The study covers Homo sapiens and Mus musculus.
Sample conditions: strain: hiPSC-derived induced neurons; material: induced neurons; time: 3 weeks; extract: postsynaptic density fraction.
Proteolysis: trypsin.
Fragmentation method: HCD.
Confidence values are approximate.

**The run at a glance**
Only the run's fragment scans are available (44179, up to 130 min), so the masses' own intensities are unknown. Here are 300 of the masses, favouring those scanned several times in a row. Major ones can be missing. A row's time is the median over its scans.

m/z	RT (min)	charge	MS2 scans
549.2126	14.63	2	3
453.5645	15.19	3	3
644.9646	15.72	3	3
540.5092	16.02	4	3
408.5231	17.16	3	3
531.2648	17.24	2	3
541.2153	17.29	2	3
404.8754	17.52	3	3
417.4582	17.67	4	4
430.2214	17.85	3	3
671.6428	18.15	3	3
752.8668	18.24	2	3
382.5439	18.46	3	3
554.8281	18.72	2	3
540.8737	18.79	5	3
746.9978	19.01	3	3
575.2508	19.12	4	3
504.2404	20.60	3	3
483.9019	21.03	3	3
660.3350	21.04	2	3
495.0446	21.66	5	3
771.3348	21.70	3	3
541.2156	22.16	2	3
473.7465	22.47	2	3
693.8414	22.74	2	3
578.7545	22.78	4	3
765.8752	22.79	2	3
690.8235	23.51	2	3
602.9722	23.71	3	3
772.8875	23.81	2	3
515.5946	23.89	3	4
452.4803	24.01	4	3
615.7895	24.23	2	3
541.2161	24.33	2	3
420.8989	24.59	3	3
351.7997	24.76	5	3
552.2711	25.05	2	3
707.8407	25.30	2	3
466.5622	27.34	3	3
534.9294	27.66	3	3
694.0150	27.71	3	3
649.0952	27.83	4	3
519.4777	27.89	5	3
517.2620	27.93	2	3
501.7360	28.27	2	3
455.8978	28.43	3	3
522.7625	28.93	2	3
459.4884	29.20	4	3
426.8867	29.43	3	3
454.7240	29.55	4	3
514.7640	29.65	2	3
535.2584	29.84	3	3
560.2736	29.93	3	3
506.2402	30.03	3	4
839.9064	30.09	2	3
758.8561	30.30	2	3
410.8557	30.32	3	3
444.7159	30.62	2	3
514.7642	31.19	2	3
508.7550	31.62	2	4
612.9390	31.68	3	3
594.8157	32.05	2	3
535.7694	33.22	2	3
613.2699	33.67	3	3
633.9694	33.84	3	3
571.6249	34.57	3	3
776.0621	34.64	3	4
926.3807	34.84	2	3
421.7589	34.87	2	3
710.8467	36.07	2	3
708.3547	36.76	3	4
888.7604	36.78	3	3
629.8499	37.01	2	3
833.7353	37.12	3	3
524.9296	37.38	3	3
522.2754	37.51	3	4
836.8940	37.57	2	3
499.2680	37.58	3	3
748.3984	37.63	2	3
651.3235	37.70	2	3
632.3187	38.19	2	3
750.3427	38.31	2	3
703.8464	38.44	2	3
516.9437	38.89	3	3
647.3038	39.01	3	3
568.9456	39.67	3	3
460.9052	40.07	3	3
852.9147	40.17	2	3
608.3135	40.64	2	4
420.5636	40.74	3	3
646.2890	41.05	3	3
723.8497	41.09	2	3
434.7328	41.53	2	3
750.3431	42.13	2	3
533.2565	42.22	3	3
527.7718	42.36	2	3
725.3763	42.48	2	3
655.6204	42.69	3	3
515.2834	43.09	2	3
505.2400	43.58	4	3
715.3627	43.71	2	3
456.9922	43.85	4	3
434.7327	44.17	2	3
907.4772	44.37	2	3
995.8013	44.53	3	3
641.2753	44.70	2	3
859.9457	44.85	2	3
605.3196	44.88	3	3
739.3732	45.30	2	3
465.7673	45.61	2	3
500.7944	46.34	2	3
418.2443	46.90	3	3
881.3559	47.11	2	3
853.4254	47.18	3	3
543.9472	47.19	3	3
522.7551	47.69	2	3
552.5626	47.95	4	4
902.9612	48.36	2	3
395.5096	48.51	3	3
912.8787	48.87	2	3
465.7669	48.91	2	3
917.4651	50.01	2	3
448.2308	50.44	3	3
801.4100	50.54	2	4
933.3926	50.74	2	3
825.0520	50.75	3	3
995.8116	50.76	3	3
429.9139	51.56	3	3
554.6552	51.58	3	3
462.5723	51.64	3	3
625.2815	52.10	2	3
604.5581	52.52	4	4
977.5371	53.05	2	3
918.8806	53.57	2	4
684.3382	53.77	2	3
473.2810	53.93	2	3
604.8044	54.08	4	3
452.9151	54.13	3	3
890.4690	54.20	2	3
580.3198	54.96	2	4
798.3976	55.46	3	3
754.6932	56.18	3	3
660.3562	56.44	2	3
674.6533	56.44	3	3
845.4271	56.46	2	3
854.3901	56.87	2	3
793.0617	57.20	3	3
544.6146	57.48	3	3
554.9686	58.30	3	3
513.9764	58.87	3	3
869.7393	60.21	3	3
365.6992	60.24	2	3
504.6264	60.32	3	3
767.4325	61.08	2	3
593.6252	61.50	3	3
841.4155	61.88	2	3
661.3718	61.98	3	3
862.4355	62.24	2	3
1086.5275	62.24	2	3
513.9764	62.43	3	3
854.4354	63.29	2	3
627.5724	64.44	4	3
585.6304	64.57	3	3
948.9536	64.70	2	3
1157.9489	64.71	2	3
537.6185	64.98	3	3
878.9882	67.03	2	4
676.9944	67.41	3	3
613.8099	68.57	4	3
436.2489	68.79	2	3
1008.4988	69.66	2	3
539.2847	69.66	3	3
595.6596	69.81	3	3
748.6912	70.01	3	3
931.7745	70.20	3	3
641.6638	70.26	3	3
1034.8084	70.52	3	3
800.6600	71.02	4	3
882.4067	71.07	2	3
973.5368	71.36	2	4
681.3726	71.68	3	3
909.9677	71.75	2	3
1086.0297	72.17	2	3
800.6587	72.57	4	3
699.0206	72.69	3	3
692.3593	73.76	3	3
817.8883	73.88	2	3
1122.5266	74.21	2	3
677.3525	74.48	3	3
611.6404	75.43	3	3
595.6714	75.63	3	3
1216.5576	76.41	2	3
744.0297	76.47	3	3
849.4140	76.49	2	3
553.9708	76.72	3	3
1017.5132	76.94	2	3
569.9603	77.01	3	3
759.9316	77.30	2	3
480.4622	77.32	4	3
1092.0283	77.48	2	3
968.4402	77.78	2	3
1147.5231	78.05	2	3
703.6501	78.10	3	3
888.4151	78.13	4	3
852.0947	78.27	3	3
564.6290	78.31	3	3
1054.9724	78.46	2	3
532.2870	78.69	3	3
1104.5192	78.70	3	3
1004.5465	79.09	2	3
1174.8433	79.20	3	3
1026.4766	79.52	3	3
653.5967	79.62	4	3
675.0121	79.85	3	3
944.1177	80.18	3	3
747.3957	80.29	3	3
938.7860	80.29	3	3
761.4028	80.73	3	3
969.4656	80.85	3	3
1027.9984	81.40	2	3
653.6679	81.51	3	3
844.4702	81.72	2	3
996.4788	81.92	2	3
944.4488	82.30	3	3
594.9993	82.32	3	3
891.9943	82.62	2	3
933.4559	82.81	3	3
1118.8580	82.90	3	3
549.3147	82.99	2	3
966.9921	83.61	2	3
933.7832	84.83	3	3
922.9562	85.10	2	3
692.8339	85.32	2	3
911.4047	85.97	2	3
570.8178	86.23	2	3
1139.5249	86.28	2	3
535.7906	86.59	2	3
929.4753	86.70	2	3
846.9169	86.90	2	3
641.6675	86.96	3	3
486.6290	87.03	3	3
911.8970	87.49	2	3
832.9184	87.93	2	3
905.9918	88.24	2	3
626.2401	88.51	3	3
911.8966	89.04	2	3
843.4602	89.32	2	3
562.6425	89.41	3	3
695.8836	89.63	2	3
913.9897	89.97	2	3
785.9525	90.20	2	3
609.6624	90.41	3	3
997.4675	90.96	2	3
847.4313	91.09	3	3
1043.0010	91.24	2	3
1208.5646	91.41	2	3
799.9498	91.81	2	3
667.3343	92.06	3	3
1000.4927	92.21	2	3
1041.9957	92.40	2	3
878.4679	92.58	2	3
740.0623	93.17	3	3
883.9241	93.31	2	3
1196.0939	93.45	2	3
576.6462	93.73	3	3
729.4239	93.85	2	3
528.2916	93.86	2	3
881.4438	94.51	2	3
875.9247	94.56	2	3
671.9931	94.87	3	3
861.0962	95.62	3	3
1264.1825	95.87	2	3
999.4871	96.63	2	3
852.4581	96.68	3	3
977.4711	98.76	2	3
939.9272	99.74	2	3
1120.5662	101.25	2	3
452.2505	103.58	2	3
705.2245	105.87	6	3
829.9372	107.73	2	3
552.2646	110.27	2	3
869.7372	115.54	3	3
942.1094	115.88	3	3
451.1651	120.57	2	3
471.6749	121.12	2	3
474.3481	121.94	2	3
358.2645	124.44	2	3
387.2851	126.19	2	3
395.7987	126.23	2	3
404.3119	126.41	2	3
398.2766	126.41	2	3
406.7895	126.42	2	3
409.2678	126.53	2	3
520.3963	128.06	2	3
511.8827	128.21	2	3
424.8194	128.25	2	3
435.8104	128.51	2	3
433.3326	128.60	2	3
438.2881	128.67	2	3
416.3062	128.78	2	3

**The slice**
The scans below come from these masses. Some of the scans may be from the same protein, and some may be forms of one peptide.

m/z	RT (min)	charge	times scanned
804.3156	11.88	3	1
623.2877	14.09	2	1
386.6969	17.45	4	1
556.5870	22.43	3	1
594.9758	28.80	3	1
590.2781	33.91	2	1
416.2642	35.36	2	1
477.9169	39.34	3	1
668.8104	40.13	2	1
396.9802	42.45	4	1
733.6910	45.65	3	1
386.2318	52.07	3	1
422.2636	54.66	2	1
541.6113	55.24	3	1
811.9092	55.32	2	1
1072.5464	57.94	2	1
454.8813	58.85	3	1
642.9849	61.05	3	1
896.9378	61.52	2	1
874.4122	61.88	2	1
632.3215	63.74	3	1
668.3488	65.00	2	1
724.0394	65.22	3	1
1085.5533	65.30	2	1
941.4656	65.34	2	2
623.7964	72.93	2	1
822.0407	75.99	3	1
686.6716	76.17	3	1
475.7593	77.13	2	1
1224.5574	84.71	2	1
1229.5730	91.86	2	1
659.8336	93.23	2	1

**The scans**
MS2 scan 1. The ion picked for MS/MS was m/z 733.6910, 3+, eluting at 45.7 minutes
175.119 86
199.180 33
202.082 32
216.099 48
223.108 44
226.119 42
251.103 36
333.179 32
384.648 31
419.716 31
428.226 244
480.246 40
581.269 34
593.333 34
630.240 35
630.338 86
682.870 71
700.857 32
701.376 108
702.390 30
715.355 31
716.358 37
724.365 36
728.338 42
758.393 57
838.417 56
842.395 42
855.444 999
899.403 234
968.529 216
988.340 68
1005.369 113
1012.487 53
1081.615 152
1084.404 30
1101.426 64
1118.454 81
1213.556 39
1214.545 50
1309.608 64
Fragment annotation: y1 +R 175.119, y5 630.338, y6 +Q 758.393, y7 +P 855.444, y7(2+) 428.226, y8 +I 968.529, y9 +I 1081.615, b2 +NT 216.099, b9 1005.369, b10 +I 1118.454, y7-NH3 838.417, y7-NH3(2+) 419.716, b9-NH3 988.340, b10-NH3 1101.426, NS internal 202.082, PQ internal 226.119
ID: NTNDANSC[+57.0215]QIIIPQNQVNR (almost certain, 99%)
From: Rab GDP dissociation inhibitor alpha (GDI1, P31150) (or a close relative)

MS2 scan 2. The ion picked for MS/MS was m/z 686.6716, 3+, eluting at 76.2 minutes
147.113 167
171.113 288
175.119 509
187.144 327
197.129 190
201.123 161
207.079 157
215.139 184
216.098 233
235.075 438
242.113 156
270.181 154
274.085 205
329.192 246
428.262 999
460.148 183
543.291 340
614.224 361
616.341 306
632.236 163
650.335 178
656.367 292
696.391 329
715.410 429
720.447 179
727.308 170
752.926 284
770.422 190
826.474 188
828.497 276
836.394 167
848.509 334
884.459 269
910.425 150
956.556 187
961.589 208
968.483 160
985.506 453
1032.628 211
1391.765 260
Fragment annotation: y1 +R 175.119, y4 +PVG 428.262, y5 +D 543.291, y6 +I 656.367, y7 +N 770.422, y8 +N 884.459, y9 +T 985.506, b2 +[+42.0106]-AC[+57.0215] 274.085, b4 +AD 460.148, b6 +AT 632.236, y9-NH3 968.483, b6-H2O 614.224, b7-H2O 727.308, TL-CO internal 187.144, PV internal 197.129, LS internal 201.123, TL internal 215.139, SQ internal 216.098
ID: [+42.0106]-AC[+57.0215]ADATLSQITNNIDPVGR (highly likely, 85%); alternatively anything else (less likely, 15%)
From: Guanine nucleotide-binding protein G(I)/G(S)/G(T) subunit beta-1 (GNB1, P62873)

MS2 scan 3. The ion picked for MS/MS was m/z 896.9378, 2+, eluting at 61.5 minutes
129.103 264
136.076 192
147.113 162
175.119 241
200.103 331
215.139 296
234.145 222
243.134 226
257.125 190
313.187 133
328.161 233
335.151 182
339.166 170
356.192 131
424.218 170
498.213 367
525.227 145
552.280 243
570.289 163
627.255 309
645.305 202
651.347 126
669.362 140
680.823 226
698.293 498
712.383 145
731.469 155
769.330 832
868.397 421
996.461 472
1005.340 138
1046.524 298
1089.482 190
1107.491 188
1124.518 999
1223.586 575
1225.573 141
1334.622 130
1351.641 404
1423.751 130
Fragment annotation: y1 +R 175.119, y2 +C[+57.0215] 335.151, y3 +Y 498.213, y4 +E 627.255, y5 +A 698.293, y6 +A 769.330, y7 +V 868.397, y8 +Q 996.461, y9 +Q 1124.518, y10 +V 1223.586, y11 +Q 1351.641, b2 +EL 243.134, b5 +AQQ 570.289, b6 +V 669.362, y9-NH3 1107.491, y11-NH3 1334.622, b4-H2O 424.218, b5-H2O 552.280, b6-H2O 651.347, a2 215.139, AQ internal 200.103, QQ internal 257.125, LAQ internal 313.187, AQQ internal 328.161, QQV internal 356.192, imm. Y 136.076
ID: ELAQQVQQVAAEYC[+57.0215]R (almost certain, 99%)
From: Probable ATP-dependent RNA helicase DDX5 (DDX5, P17844)

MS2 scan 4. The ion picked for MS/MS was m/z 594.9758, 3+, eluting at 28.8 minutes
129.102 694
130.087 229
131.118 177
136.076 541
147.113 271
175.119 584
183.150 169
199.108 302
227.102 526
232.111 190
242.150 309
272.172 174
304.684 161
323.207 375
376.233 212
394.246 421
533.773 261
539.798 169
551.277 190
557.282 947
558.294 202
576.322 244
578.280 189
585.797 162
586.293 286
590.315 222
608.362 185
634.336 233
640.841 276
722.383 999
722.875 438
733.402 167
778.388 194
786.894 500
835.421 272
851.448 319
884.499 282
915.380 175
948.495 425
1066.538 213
Fragment annotation: y1 +R 175.119, y5 608.362, y5(2+) 304.684, y8 +EGG 851.448, y10 +SQ 1066.538, y10(2+) 533.773, y11(2+) +L 590.315, y12(2+) +T 640.841, y14(2+) +EY 786.894, y15(2+) +P 835.421, y15(3+) 557.282, y14-NH3(2+) 778.388, b5-H2O 586.293, a2 183.150, PE-CO internal 199.108, PE internal 227.102, imm. Y 136.076
ID: LPEYTLSQEGGPAHKR (almost certain, 99%)
From: Interferon-inducible double-stranded RNA-dependent protein kinase activator A (PRKRA, O75569)

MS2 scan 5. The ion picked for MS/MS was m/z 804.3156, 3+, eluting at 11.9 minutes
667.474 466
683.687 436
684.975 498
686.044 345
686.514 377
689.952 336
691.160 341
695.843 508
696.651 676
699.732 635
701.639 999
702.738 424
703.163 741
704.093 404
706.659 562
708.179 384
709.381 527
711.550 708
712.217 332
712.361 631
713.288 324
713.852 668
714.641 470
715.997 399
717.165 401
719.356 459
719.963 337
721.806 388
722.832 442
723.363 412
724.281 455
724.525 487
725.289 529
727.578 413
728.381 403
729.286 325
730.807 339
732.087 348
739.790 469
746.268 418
Fragment annotation: none
ID: unidentified

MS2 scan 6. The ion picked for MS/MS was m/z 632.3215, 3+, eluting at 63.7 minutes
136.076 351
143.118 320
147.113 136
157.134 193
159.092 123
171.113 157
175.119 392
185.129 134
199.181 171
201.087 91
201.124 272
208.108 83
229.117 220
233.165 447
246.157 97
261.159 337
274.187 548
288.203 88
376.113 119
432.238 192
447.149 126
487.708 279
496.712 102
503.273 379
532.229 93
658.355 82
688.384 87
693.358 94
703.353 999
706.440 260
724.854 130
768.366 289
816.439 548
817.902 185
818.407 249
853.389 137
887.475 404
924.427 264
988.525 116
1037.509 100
Fragment annotation: y1 +R 175.119, y2 +V 274.187, y5 +LWD 688.384, y13(2+) 724.854, y14(2+) +S 768.366, y15(2+) +V 817.902, b2 +LF 261.159, a2 233.165, imm. W 159.092, y15(2+) iso1 818.407
ID: LFVSGAC[+57.0215]DASAKLWDVR (highly likely, 90%)
From: Guanine nucleotide-binding protein G(I)/G(S)/G(T) subunit beta-1 (GNB1, P62873)

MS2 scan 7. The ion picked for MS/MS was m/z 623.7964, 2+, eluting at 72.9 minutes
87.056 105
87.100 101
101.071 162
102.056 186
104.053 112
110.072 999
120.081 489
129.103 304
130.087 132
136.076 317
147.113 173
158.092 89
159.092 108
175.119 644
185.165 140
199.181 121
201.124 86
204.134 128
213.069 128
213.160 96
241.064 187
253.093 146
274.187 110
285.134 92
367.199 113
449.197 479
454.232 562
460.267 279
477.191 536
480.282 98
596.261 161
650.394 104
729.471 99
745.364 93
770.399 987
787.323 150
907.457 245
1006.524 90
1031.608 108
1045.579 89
Fragment annotation: y1 +R 175.119, y2 +V 274.187, y1-NH3 158.092, a1 101.071, imm. N 87.056, imm. E 102.056
ID: QNLC[+57.0215]VNEDVR (about even, 60%); alternatively KDEEPESVEGK (less likely, 10%); alternatively anything else (less likely, 30%)
From: Putative ATP-dependent DNA helicase DDX12 (DDX12P, Q92771) (or a close relative), if the peptide is right

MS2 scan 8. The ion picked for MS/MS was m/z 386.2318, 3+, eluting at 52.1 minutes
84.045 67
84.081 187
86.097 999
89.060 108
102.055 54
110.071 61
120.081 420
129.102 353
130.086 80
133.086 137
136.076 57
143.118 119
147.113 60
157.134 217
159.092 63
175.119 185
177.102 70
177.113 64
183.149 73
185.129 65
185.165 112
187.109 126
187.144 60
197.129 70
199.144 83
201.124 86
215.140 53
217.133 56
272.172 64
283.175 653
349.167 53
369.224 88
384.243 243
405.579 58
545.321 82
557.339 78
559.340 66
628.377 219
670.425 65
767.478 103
Fragment annotation: y1 +R 175.119, b2 +SL 201.124, b6 628.377, imm. E-H2O 84.045, imm. K-NH3 84.081, imm. L/I 86.097, imm. E 102.055
ID: SLRLASKPER (about even, 40%); alternatively anything else (about even, 60%)
From: Uncharacterized protein C8orf58 (C8orf58, Q8NAV2), if the peptide is right

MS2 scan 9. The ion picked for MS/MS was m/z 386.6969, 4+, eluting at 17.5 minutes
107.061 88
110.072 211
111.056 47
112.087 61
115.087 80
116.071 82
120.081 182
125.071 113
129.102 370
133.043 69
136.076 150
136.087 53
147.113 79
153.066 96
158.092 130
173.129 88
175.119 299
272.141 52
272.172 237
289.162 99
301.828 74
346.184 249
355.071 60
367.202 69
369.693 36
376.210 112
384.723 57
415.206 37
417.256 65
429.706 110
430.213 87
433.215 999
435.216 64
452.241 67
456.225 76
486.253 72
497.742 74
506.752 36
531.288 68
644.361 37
Fragment annotation: y1 +R 175.119, y3 +GG 289.162, y4 +G 346.184, y5 +S 433.215, b7(2+) 376.210, b8(2+) +C[+57.0215] 456.225, b9(2+) +T 506.752, y1-NH3 158.092, y5-H2O 415.206, b7-H2O(2+) 367.202, b9-H2O(2+) 497.742, imm. H 110.072, imm. R-NH3 112.087, imm. C(cam) 133.043
ID: LGKHDVTC[+57.0215]TVSGGGR (almost certain, 99%)
From: Small ribosomal subunit protein uS9m (MRPS9, P82933)

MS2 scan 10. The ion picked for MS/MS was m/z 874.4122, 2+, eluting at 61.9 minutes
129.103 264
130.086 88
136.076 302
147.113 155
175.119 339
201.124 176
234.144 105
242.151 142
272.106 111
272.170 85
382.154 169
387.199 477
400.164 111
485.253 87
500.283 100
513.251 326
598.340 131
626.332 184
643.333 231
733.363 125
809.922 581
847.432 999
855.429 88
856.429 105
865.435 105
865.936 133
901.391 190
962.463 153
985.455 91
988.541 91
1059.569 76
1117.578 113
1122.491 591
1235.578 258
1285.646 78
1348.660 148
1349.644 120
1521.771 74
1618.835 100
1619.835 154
Fragment annotation: y1 +R 175.119, y3 +PD 387.199, y4 +I 500.283, y7 +PSY 847.432, y8 +D 962.463, y9 +C[+57.0215] 1122.491, y10 +I 1235.578, y11 +L 1348.660, b2 +C[+39.9949]K 272.106, b3 +Q 400.164, b4 +L 513.251, b5 +I 626.332, b7 +C[+57.0215]D 901.391, b3-H2O 382.154, a4 485.253, a5 598.340, QL internal 242.151, imm. Y 136.076
ID: C[+39.9949]KQLIC[+57.0215]DPSYIPDR (more likely than not, 75%); alternatively anything else (less likely, 25%)
From: Rab GDP dissociation inhibitor alpha (GDI1, P31150), if the peptide is right

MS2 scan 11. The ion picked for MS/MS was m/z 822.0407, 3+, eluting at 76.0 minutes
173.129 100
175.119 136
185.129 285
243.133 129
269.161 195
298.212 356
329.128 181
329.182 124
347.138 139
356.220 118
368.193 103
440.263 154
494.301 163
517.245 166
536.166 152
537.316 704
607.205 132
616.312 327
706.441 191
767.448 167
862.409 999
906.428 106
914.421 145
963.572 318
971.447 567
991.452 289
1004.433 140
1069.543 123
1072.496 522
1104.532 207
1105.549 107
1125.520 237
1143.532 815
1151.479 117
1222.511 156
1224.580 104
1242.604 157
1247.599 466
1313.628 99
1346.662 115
Fragment annotation: y4 494.301, y7 +SW[+31.9898]D 914.421, y8 +G 971.447, y9 +T 1072.496, y10 +A 1143.532, y11 +V 1242.604, y12 +A 1313.628, b3 +VSC[+57.0215] 347.138, b5 +LG 517.245, b6 +V 616.312, b10 1004.433, b11 +M[+15.9949] 1151.479, b12 +A 1222.511, y10-H2O 1125.520, y11-H2O 1224.580, b3-H2O 329.128, VATG internal 329.182
ID: VSC[+57.0215]LGVTDDGM[+15.9949]AVATGSW[+31.9898]DSFLK (highly likely, 85%); alternatively anything else (less likely, 15%)
From: Guanine nucleotide-binding protein G(I)/G(S)/G(T) subunit beta-1 (GNB1, P62873) (or a close relative)

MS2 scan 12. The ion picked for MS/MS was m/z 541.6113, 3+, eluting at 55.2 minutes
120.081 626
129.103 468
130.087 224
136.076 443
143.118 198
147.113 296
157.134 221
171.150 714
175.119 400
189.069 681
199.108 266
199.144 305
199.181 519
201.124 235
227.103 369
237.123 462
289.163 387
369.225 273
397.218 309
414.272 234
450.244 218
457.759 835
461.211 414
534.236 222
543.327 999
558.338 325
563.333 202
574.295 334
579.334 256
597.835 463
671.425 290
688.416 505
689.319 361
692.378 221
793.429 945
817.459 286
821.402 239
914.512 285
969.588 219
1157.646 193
Fragment annotation: y1 +R 175.119, y2 +N 289.163, y4 +GD 461.211, y5 +L 574.295, y6 +D 689.319, b4 450.244, b5 +L 563.333, b6 +E 692.378, b7 +E 821.402
ID: HLQALEELDLGDNR (almost certain, 99%)
From: Reticulon-4 receptor-like 2 (RTN4RL2, Q86UN3)
Probable co-eluting peptide: VVTYGMANLLTGPKR, charge 3, m/z 540.64; its peaks: b2 199.144, y5 558.338, y6 671.425, y9 969.588, y11 1157.646

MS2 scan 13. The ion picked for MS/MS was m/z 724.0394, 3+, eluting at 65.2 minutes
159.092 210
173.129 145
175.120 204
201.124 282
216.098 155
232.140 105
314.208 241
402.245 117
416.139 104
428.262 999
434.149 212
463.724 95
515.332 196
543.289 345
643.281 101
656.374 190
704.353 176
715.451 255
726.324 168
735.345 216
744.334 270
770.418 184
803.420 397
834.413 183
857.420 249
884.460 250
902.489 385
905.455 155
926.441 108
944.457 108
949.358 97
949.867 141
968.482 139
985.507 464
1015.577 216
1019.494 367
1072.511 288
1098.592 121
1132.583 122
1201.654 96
Against scan 2, the neutral mass is about 112.10 Da heavier. Recurring here: scan 2's y1, y4, y5, y6, y7, y8 and y9. Shifted by that mass: scan 2's b6 to 744.334 (b7 here).
Fragment annotation: y1 +R 175.120, y2 +G 232.140, y4 +PV 428.262, y5 +D 543.289, y6 +I 656.374, y7 +N 770.418, y8 +N 884.460, y9 +T 985.507, y10 +I 1098.592, b7 744.334, b8 +L 857.420, b9 +S 944.457, b10 +Q 1072.511, y9-NH3 968.482, b7-H2O 726.324, b9-H2O 926.441, b9-H2O(2+) 463.724, LS-CO internal 173.129, LS internal 201.124, SQ internal 216.098
ID: [+26.0157]-KAC[+57.0215]ADATLSQITNNIDPVGR (more likely than not, 80%); alternatively anything else (less likely, 20%)
From: Guanine nucleotide-binding protein G(I)/G(S)/G(T) subunit beta-1 (GNB1, P62873), if the peptide is right

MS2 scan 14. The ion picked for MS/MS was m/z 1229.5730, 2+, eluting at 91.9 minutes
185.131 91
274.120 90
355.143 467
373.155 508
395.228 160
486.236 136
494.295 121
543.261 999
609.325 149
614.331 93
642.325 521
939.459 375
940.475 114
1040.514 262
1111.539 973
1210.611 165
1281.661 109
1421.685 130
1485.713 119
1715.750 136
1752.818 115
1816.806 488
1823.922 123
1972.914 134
Fragment annotation: y4 494.295, y5 +D 609.325, y8 +GSW 939.459, y9 +T 1040.514, y10 +A 1111.539, y11 +V 1210.611, y12 +A 1281.661, y14 +GM[+15.9949] 1485.713, y16 +DD 1715.750, y17 +T 1816.806, y19 +GV 1972.914, b3 +[+26.0157]-VSC[+57.0215] 373.155, b4 +L 486.236, b5 +G 543.261, b6 +V 642.325, y17-CH4SO 1752.818, b3-H2O 355.143, a2 185.131, a6 614.331, C[+57.0215]L internal 274.120
ID: [+26.0157]-VSC[+57.0215]LGVTDDGM[+15.9949]AVATGSWDSFLK (highly likely, 90%)
From: Guanine nucleotide-binding protein G(I)/G(S)/G(T) subunit beta-1 (GNB1, P62873) (or a close relative)

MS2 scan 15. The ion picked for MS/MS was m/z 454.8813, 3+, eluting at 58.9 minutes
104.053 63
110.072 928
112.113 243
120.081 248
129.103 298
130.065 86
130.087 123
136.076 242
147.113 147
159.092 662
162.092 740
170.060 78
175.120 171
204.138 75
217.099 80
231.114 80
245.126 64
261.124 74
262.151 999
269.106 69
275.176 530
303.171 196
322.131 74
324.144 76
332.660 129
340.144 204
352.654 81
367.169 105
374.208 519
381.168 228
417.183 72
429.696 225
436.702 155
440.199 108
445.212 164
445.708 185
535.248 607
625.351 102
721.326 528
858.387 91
Fragment annotation: y1 +R 175.120, y2 +S 262.151, y5 +GTD 535.248, y6 +W 721.326, y7 +H 858.387, y7(2+) 429.696, b2 +[+26.0157]-IY 303.171, b3 +A 374.208, y2-NH3 245.126, y6-NH3(2+) 352.654, a1 112.113, a2 275.176, MH internal 269.106, HW internal 324.144, AMH internal 340.144, HWG internal 381.168, imm. M 104.053, imm. H 110.072, imm. Y 136.076, imm. W 159.092
ID: [+26.0157]-IYAMHWGTDSR (highly likely, 90%)
From: Guanine nucleotide-binding protein G(I)/G(S)/G(T) subunit beta-1 (GNB1, P62873) (or a close relative)

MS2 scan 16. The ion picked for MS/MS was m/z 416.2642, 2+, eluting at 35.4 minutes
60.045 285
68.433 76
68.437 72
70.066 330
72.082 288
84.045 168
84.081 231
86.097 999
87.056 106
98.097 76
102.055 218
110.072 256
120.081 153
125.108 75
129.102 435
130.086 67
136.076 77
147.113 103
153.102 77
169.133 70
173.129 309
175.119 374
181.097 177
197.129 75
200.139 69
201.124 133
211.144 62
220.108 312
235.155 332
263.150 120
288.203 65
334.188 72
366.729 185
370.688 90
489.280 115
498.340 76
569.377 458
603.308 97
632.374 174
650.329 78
Fragment annotation: y1 +R 175.119, y2 +L 288.203, y4 +IP 498.340, y5 +A 569.377, b2 +[+26.0157]-VH 263.150, b3 +A 334.188, a1 98.097, a2 235.155, IP internal 211.144, imm. P 70.066, imm. V 72.082, imm. L/I 86.097, imm. H 110.072
ID: [+26.0157]-VHAIPLR (about even, 55%); alternatively anything else (about even, 45%)
From: Guanine nucleotide-binding protein G(I)/G(S)/G(T) subunit beta-1 (GNB1, P62873) (or a close relative), if the peptide is right

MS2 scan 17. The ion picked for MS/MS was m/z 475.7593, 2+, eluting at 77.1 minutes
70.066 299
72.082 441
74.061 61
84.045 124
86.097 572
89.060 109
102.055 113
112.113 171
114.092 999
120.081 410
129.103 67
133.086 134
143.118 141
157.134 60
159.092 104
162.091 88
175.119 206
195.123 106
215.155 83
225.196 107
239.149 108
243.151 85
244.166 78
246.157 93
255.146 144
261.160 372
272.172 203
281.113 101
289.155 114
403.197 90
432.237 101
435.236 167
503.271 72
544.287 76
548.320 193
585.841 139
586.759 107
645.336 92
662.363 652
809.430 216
Fragment annotation: y1 +R 175.119, y2 +P 272.172, y3 +Y 435.236, y4 +L 548.320, y5 +N 662.363, y6 +F 809.430, b2 +[+27.9949]-IF 289.155, b3 +N 403.197, y2-NH3 255.146, y5-NH3 645.336, a1 114.092, a2 261.160, imm. P 70.066, imm. L/I 86.097, imm. F 120.081
ID: [+27.9949]-IFNLYPR (highly likely, 85%); alternatively anything else (less likely, 15%)
From: Dihydropyrimidinase-related protein 3 (DPYSL3, Q14195) (or a close relative)

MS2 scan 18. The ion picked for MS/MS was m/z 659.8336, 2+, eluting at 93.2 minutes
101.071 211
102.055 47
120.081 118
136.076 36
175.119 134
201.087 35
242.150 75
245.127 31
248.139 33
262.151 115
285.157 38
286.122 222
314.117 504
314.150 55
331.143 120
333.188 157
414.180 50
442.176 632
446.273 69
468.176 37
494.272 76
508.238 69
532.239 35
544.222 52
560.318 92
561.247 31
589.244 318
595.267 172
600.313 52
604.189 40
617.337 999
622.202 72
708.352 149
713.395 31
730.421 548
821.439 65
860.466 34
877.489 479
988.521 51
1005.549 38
Fragment annotation: y1 +R 175.119, y2 +S 262.151, y3 +A 333.188, y4 +I 446.273, y5 +N 560.318, y6 +G 617.337, y7 +L 730.421, y8 +F 877.489, y9 +Q 1005.549, b3 +C[+39.9949]GL 314.117, b4 +Q 442.176, b5 +F 589.244, y2-NH3 245.127, y6-NH3 600.313, y7-NH3 713.395, y8-NH3 860.466, y9-NH3 988.521, y9-H2O(2+) 494.272, a3 286.122, a4 414.180, a5 561.247, LQ internal 242.150, LGN internal 285.157, imm. Q 101.071, imm. F 120.081
ID: C[+39.9949]GLQFLGNIASR (more likely than not, 70%); alternatively anything else (less likely, 30%)
From: Ataxin-10 (ATXN10, Q9UBB4), if the peptide is right

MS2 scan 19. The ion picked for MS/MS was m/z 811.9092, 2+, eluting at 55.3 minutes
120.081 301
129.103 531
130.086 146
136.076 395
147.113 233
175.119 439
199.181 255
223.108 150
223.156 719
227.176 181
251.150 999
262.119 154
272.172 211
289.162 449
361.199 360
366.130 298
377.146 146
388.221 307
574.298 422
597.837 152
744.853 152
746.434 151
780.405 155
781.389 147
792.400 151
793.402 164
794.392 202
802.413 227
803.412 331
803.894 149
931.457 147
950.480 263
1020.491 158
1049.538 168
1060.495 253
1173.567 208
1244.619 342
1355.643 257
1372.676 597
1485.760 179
Same neutral mass as scan 12, in a different charge state and at about the same time. Recurring here: scan 12's y1, y2 and y5.
Fragment annotation: y1 +R 175.119, y2 +N 289.162, y5 +LGD 574.298, y7 +LD 802.413, y8 +E 931.457, y9 +E 1060.495, y10 +L 1173.567, y11 +A 1244.619, y12 +Q 1372.676, y13 +L 1485.760, b2 +HL 251.150, b9 1049.538, y12-NH3 1355.643, b3-H2O 361.199, a2 223.156, precursor-NH3(2+) 803.412
ID: HLQALEELDLGDNR (almost certain, 99%)
From: Reticulon-4 receptor-like 2 (RTN4RL2, Q86UN3)

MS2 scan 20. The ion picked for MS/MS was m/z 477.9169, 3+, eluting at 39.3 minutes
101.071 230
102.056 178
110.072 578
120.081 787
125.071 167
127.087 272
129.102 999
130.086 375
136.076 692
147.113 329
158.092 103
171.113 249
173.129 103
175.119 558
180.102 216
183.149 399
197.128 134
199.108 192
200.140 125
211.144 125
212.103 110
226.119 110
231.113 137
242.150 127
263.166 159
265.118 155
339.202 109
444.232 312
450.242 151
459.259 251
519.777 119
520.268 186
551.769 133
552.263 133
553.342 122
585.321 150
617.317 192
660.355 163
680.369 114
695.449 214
Fragment annotation: y1 +K 147.113, y10(2+) 617.317, y11(3+) +P 444.232, b2 +TP 199.108, y1-H2O 129.102, y1-NH3 130.086, y9-H2O(2+) 551.769, y9-NH3(2+) 552.263, y10-CH4SO(2+) 585.321, a2 171.113, PIQ internal 339.202, imm. Q 101.071, imm. E 102.056, imm. H 110.072, imm. Y 136.076
ID: TPIQVLHEYGM[+15.9949]K (about even, 60%); alternatively anything else (about even, 40%)
From: Interferon-inducible double-stranded RNA-dependent protein kinase activator A (PRKRA, O75569), if the peptide is right

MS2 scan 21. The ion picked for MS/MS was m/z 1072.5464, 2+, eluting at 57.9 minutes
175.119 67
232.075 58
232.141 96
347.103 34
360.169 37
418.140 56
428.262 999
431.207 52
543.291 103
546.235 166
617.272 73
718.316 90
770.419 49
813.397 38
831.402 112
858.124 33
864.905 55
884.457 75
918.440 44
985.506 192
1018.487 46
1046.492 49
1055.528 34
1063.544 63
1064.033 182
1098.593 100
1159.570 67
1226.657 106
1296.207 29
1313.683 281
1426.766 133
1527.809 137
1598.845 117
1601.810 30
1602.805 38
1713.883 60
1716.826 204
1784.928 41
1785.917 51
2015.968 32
Compared with scan 2, the neutral mass is about 86.09 Da heavier. The peaks in common include that scan's y1, y4, y5, y7, y8 and y9. Moved by the same mass: that scan's b2 to 360.169 (b3 here), b4 to 546.235 (b5 here), b6 to 718.316 (b7 here).
Fragment annotation: y1 +R 175.119, y2 +G 232.141, y4 +PV 428.262, y5 +D 543.291, y7 +NI 770.419, y8 +N 884.457, y9 +T 985.506, y10 +I 1098.593, y11 +Q 1226.657, y12 +S 1313.683, y13 +L 1426.766, y14 +T 1527.809, y15 +A 1598.845, y16 +D 1713.883, y17 +A 1784.928, y19 +AC[+57.0215] 2015.968, b3 +KAC[+57.0215] 360.169, b4 +A 431.207, b5 +D 546.235, b6 +A 617.272, b7 +T 718.316, b8 +L 831.402, b9 +S 918.440, b10 +Q 1046.492, b11 +I 1159.570, b15 1601.810, b16 +D 1716.826, b8-H2O 813.397, precursor-H2O(2+) 1063.544, precursor-NH3(2+) 1064.033, AC[+57.0215] internal 232.075, C[+57.0215]AD internal 347.103, AC[+57.0215]AD internal 418.140, b15 iso1 1602.805, y17 iso1 1785.917
ID: KAC[+57.0215]ADATLSQITNNIDPVGR (almost certain, 99%)
From: Guanine nucleotide-binding protein G(I)/G(S)/G(T) subunit beta-1 (GNB1, P62873)

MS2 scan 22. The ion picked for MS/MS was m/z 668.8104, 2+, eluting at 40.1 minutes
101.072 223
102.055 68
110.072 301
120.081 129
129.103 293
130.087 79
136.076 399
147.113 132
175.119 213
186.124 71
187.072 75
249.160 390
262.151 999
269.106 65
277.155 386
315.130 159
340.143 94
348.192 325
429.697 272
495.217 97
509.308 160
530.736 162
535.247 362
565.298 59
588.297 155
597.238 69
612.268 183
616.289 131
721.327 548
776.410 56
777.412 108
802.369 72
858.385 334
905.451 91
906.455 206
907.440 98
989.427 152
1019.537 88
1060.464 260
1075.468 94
Compared with scan 15, the neutral mass is about 26.02 Da lighter. Shared peaks include scan 15's y1, y2, y5, y6, y7 and y7(2+). Moved by the same mass: scan 15's b2 to 277.155, b3 to 348.192.
Fragment annotation: y1 +R 175.119, y2 +S 262.151, y5 +GTD 535.247, y6 +W 721.327, y7 +H 858.385, y7(2+) 429.697, y8 +M 989.427, y8(2+) 495.217, y9 +A 1060.464, y9(2+) 530.736, y10(2+) +Y 612.268, b2 +IY 277.155, b3 +A 348.192, b5 +MH 616.289, b6 +W 802.369, b9 +GTD 1075.468, a2 249.160, a5 588.297, MH internal 269.106, AMH internal 340.143, imm. H 110.072, imm. Y 136.076
ID: IYAMHWGTDSR (almost certain, 99%)
From: Guanine nucleotide-binding protein G(I)/G(S)/G(T) subunit beta-1 (GNB1, P62873) (or a close relative)

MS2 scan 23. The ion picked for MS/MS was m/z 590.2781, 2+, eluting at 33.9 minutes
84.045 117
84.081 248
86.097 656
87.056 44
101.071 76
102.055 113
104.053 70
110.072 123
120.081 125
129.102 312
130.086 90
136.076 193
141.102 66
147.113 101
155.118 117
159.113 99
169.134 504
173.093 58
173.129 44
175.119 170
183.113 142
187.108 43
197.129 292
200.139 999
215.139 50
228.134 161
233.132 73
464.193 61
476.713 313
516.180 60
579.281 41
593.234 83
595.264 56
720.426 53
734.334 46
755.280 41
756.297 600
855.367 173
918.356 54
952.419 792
Fragment annotation: y1 +R 175.119, y3 +C[+57.0215]E 464.193, y4 +E 593.234, y5 +Y 756.297, y6 +V 855.367, y7 +P 952.419, y7(2+) 476.713, b2 +NI 228.134, a1 87.056, a2 200.139, PV-CO internal 169.134, PV internal 197.129, imm. E-H2O 84.045, imm. L/I 86.097, imm. E 102.055, imm. Y 136.076
ID: NIPVYEC[+57.0215]ER (almost certain, 99%)
From: Interferon-inducible double-stranded RNA-dependent protein kinase activator A (PRKRA, O75569)

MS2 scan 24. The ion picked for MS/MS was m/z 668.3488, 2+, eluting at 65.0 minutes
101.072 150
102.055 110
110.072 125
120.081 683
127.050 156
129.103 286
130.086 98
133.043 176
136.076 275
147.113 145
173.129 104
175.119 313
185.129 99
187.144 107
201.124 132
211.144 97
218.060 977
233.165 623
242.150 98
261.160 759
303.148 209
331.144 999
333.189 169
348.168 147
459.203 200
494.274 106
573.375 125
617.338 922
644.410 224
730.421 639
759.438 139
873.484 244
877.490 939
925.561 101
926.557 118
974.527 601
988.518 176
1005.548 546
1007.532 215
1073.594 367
Fragment annotation: y1 +R 175.119, y3 +AS 333.189, y6 +GNI 617.338, y7 +L 730.421, y8 +F 877.490, y9 +Q 1005.548, b2 +C[+57.0215]G 218.060, b3 +L 331.144, b4 +Q 459.203, y9-NH3 988.518, y9-H2O(2+) 494.274, a1 133.043, a3 303.148, IA internal 185.129, FL-CO internal 233.165, LQ internal 242.150, FL internal 261.160, imm. Q 101.072, imm. F 120.081
ID: C[+57.0215]GLQFLGNIASR (almost certain, 99%)
From: Ataxin-10 (ATXN10, Q9UBB4)

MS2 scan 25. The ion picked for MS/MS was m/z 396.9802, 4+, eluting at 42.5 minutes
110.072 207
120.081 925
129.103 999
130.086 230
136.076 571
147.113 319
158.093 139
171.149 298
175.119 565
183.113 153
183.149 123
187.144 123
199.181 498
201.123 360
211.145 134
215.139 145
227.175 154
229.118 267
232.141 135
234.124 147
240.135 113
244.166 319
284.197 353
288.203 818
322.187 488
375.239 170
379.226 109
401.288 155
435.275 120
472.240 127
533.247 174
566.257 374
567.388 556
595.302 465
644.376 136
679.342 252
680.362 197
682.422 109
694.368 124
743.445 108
Fragment annotation: y1 +R 175.119, y2 +L 288.203, y3 +I 401.288, y5 +NE 644.376, y6 +V 743.445, b4 472.240, y1-NH3 158.093, b2-NH3 211.145
ID: VKEDLEKVNEILR (almost certain, 99%)
From: Ankyrin-2 (ANK2, Q01484)

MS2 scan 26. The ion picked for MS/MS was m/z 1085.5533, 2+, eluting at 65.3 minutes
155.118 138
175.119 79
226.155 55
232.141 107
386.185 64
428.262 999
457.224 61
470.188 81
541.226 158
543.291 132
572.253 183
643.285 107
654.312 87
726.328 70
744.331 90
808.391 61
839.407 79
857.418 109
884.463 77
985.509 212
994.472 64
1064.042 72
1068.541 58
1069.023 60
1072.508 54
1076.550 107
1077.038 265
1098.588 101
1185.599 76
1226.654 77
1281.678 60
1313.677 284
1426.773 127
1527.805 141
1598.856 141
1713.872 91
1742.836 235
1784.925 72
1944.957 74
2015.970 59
Compared with scan 21, this peptide measures about 26.01 Da heavier. Recurring here: that scan's y11, y12, y13, y14, y15, y16, y17 and y19. Moved by the same mass: that scan's b3 to 386.185, b4 to 457.224, b5 to 572.253, b6 to 643.285, b7 to 744.331.
Fragment annotation: y1 +R 175.119, y2 +G 232.141, y4 +PV 428.262, y5 +D 543.291, y8 +NNI 884.463, y9 +T 985.509, y10 +I 1098.588, y11 +Q 1226.654, y12 +S 1313.677, y13 +L 1426.773, y14 +T 1527.805, y15 +A 1598.856, y16 +D 1713.872, y17 +A 1784.925, y18 +C[+57.0215] 1944.957, y19 +A 2015.970, b1 +[+26.0157]-K 155.118, b2 +A 226.155, b3 +C[+57.0215] 386.185, b4 +A 457.224, b5 +D 572.253, b6 +A 643.285, b7 +T 744.331, b8 +L 857.418, b10 +SQ 1072.508, b11 +I 1185.599, b16 1742.836, b7-H2O 726.328, b8-H2O 839.407, precursor-H2O(2+) 1076.550, precursor-NH3(2+) 1077.038
ID: [+26.0157]-KAC[+57.0215]ADATLSQITNNIDPVGR (highly likely, 90%)
From: Guanine nucleotide-binding protein G(I)/G(S)/G(T) subunit beta-1 (GNB1, P62873)

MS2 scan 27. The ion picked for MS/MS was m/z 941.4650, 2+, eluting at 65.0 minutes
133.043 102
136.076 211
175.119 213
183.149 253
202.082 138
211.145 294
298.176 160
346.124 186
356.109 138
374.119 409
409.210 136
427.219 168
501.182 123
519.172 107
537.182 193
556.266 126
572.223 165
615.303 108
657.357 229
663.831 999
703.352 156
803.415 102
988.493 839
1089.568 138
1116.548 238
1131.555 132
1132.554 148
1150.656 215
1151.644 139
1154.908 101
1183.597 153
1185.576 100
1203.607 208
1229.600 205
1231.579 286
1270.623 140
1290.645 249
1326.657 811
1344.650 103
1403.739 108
Fragment annotation: y1 +R 175.119, y10 1132.554, y11 +P 1229.600, y11(2+) 615.303, y12 +P 1326.657, y12(2+) 663.831, b2 +[+26.0157]-LA 211.145, b3 +S 298.176, b4 +E 427.219, b5 +E 556.266, b4-H2O 409.210, a2 183.149, SEE internal 346.124, DEE-H2O internal 356.109, DEE internal 374.119
ID: [+26.0157]-LASEEPPDDEEALATIR (less likely, 35%); alternatively anything else (more likely than not, 65%)
From: Ataxin-10 (ATXN10, Q9UBB4), if the peptide is right

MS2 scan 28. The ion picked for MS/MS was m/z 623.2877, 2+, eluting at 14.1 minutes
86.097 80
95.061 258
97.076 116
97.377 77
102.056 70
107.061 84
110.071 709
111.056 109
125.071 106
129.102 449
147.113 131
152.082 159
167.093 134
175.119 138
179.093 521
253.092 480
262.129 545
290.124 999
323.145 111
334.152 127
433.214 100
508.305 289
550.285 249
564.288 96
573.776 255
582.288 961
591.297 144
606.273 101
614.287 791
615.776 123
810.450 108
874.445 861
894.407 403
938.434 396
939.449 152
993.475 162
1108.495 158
Fragment annotation: y1 +R 175.119, y5 433.214, y9 894.407, y10 +V 993.475, y11 +D 1108.495, b2 +HD 253.092, b3-H2O 334.152, imm. H 110.071
ID: HDVTC[+57.0215]TVSGGGR (highly likely, 90%)
From: Small ribosomal subunit protein uS9m (MRPS9, P82933)

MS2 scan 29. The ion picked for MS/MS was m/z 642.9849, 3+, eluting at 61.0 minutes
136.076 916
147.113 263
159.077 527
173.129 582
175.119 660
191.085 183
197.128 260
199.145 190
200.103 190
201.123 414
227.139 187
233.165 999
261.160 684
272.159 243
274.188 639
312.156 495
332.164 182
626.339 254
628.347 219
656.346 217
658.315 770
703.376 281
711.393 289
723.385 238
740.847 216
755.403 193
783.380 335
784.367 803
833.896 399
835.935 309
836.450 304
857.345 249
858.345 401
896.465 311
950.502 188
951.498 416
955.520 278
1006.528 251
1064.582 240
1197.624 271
Fragment annotation: y1 +R 175.119, y2 +V 274.188, y8 1006.528, y13(2+) 740.847, y14(2+) +S 784.367, y15(2+) +V 833.896, b2 +LF 261.160, a2 233.165
ID: LFVSGAC[+57.0215]DASAKLW[+31.9898]DVR (less likely, 35%); alternatively anything else (more likely than not, 65%)
From: Guanine nucleotide-binding protein G(I)/G(S)/G(T) subunit beta-1 (GNB1, P62873), if the peptide is right

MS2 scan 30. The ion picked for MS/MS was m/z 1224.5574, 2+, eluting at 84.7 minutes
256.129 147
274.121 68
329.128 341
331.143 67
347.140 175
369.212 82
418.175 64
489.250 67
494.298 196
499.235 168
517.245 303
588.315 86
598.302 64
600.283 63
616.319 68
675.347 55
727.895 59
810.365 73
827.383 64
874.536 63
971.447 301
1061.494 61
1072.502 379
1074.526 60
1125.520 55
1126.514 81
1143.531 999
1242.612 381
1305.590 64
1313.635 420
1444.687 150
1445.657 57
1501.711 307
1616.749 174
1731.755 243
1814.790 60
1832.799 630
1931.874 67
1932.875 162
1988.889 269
Compared with scan 11, this peptide measures about 16.00 Da lighter. The peaks in common include scan 11's b5, b6, y4, y8, y9, y10, y11 and y12.
Fragment annotation: y4 494.298, y6 +W[+31.9898]D 827.383, y8 +GS 971.447, y9 +T 1072.502, y10 +A 1143.531, y11 +V 1242.612, y12 +A 1313.635, y13 +M 1444.687, y14 +G 1501.711, y15 +D 1616.749, y16 +D 1731.755, y17 +T 1832.799, y18 +V 1931.874, y19 +G 1988.889, b3 +VSC[+57.0215] 347.140, b5 +LG 517.245, b6 +V 616.319, b13 1305.590, y6-NH3 810.365, y10-H2O 1125.520, y10-NH3 1126.514, y17-H2O 1814.790, b3-H2O 329.128, b5-H2O 499.235, b6-H2O 598.302, a5 489.250, a6 588.315, C[+57.0215]L internal 274.121, C[+57.0215]LG internal 331.143, SC[+57.0215]LG internal 418.175
ID: VSC[+57.0215]LGVTDDGMAVATGSW[+31.9898]DSFLK (highly likely, 85%); alternatively anything else (less likely, 15%)
From: Guanine nucleotide-binding protein G(I)/G(S)/G(T) subunit beta-1 (GNB1, P62873) (or a close relative)

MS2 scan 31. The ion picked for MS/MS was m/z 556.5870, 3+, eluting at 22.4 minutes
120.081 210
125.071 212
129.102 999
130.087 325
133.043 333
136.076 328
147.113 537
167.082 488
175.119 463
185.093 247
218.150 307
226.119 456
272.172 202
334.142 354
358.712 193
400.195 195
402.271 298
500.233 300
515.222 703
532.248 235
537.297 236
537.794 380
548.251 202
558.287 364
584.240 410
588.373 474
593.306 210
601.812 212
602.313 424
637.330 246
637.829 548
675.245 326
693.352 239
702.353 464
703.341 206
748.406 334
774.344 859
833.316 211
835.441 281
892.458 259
Fragment annotation: y1 +K 147.113, y2 +A 218.150, y4 +AL 402.271, y6 +SV 588.373, y7 +C[+57.0215] 748.406, y8 +S 835.441, y9 +G 892.458, b3 +RQD 400.195, b4 +D 515.222, b5 +C[+57.0215] 675.245, b7 +TG 833.316, y1-H2O 129.102, y1-NH3 130.087, imm. C(cam) 133.043
ID: RQDDC[+57.0215]TGSC[+57.0215]SVALAK (almost certain, 99%)
From: Ankyrin-2 (ANK2, Q01484)

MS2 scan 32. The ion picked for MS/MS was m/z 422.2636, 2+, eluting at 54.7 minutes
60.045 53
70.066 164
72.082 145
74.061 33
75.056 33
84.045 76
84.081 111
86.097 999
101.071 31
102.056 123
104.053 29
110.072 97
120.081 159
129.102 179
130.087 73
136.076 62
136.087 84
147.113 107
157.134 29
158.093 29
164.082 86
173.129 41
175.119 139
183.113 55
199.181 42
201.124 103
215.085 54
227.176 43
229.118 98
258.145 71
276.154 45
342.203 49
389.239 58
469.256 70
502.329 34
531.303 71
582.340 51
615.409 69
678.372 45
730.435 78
Fragment annotation: y1 +K 147.113, y2 +E 276.154, y3 +L 389.239, y4 +L 502.329, y5 +L 615.409, y6 +D 730.435, b2 +LD 229.118, b3 +L 342.203, y1-H2O 129.102, y1-NH3 130.087, y2-H2O 258.145, a2 201.124, LL-CO internal 199.181, LL internal 227.176, imm. E-H2O 84.045, imm. K-NH3 84.081, imm. L/I 86.097, imm. E 102.056
ID: LDLLLEK (highly likely, 90%)

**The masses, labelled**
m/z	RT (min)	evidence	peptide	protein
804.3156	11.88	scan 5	unlabelled	-
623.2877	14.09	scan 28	HDVTC[+57.0215]TVSGGGR	MRPS9
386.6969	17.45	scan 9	LGKHDVTC[+57.0215]TVSGGGR	MRPS9
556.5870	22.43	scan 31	RQDDC[+57.0215]TGSC[+57.0215]SVALAK	ANK2
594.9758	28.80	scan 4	LPEYTLSQEGGPAHKR	PRKRA
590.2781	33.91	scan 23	NIPVYEC[+57.0215]ER	PRKRA
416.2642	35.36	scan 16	[+26.0157]-VHAIPLR (uncertain)	GNB1 (or a close relative), if the peptide is right
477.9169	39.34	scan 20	TPIQVLHEYGM[+15.9949]K (uncertain)	PRKRA, if the peptide is right
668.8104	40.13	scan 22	IYAMHWGTDSR	GNB1 (or a close relative)
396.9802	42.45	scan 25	VKEDLEKVNEILR	ANK2
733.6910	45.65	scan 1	NTNDANSC[+57.0215]QIIIPQNQVNR	GDI1 (or a close relative)
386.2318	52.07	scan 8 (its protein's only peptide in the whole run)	SLRLASKPER (only a guess)	C8orf58, if the peptide is right (rests on one peptide)
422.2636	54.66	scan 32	LDLLLEK	-
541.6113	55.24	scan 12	HLQALEELDLGDNR	RTN4RL2
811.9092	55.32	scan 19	HLQALEELDLGDNR	RTN4RL2
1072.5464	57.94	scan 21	KAC[+57.0215]ADATLSQITNNIDPVGR	GNB1
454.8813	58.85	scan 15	[+26.0157]-IYAMHWGTDSR	GNB1 (or a close relative)
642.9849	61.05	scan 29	LFVSGAC[+57.0215]DASAKLW[+31.9898]DVR (only a guess)	GNB1, if the peptide is right
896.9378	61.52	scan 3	ELAQQVQQVAAEYC[+57.0215]R	DDX5
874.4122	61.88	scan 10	C[+39.9949]KQLIC[+57.0215]DPSYIPDR (uncertain)	GDI1, if the peptide is right
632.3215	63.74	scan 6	LFVSGAC[+57.0215]DASAKLWDVR	GNB1
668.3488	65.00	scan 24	C[+57.0215]GLQFLGNIASR	ATXN10
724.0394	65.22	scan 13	[+26.0157]-KAC[+57.0215]ADATLSQITNNIDPVGR (uncertain)	GNB1, if the peptide is right
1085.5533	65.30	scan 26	[+26.0157]-KAC[+57.0215]ADATLSQITNNIDPVGR	GNB1
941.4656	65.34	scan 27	[+26.0157]-LASEEPPDDEEALATIR (only a guess)	ATXN10, if the peptide is right
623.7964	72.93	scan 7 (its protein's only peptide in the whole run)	QNLC[+57.0215]VNEDVR (uncertain)	DDX12P (or a close relative), if the peptide is right (rests on one peptide)
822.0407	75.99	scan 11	VSC[+57.0215]LGVTDDGM[+15.9949]AVATGSW[+31.9898]DSFLK	GNB1 (or a close relative)
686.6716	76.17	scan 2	[+42.0106]-AC[+57.0215]ADATLSQITNNIDPVGR	GNB1
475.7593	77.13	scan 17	[+27.9949]-IFNLYPR	DPYSL3 (or a close relative)
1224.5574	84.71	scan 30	VSC[+57.0215]LGVTDDGMAVATGSW[+31.9898]DSFLK	GNB1 (or a close relative)
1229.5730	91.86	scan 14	[+26.0157]-VSC[+57.0215]LGVTDDGM[+15.9949]AVATGSWDSFLK	GNB1 (or a close relative)
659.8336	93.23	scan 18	C[+39.9949]GLQFLGNIASR (uncertain)	ATXN10, if the peptide is right

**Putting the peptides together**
- Scans 2, 6, 11, 14, 15, 21, 22, 26 and 30: 5 peptides of Guanine nucleotide-binding protein G(I)/G(S)/G(T) subunit beta-1 (GNB1, P62873). These scans cover residues 23-42, 58-68, 198-214 and 315-337 of its 340 residues. 2 of the peptides could also come from a close relative. Scans 13, 16 and 29 may belong here too.
- Scans 4 and 23: 2 peptides of Interferon-inducible double-stranded RNA-dependent protein kinase activator A (PRKRA, O75569). These scans cover residues 48-56 and 142-157 of its 313 residues. Scan 20 may belong here too.
- Scans 9 and 28: 2 peptides of Small ribosomal subunit protein uS9m (MRPS9, P82933). These scans cover residues 323-337 of its 396 residues.
- Scans 25 and 31: 2 peptides of Ankyrin-2 (ANK2, Q01484). These scans cover residues 1555-1567 and 2323-2337 of its 3957 residues.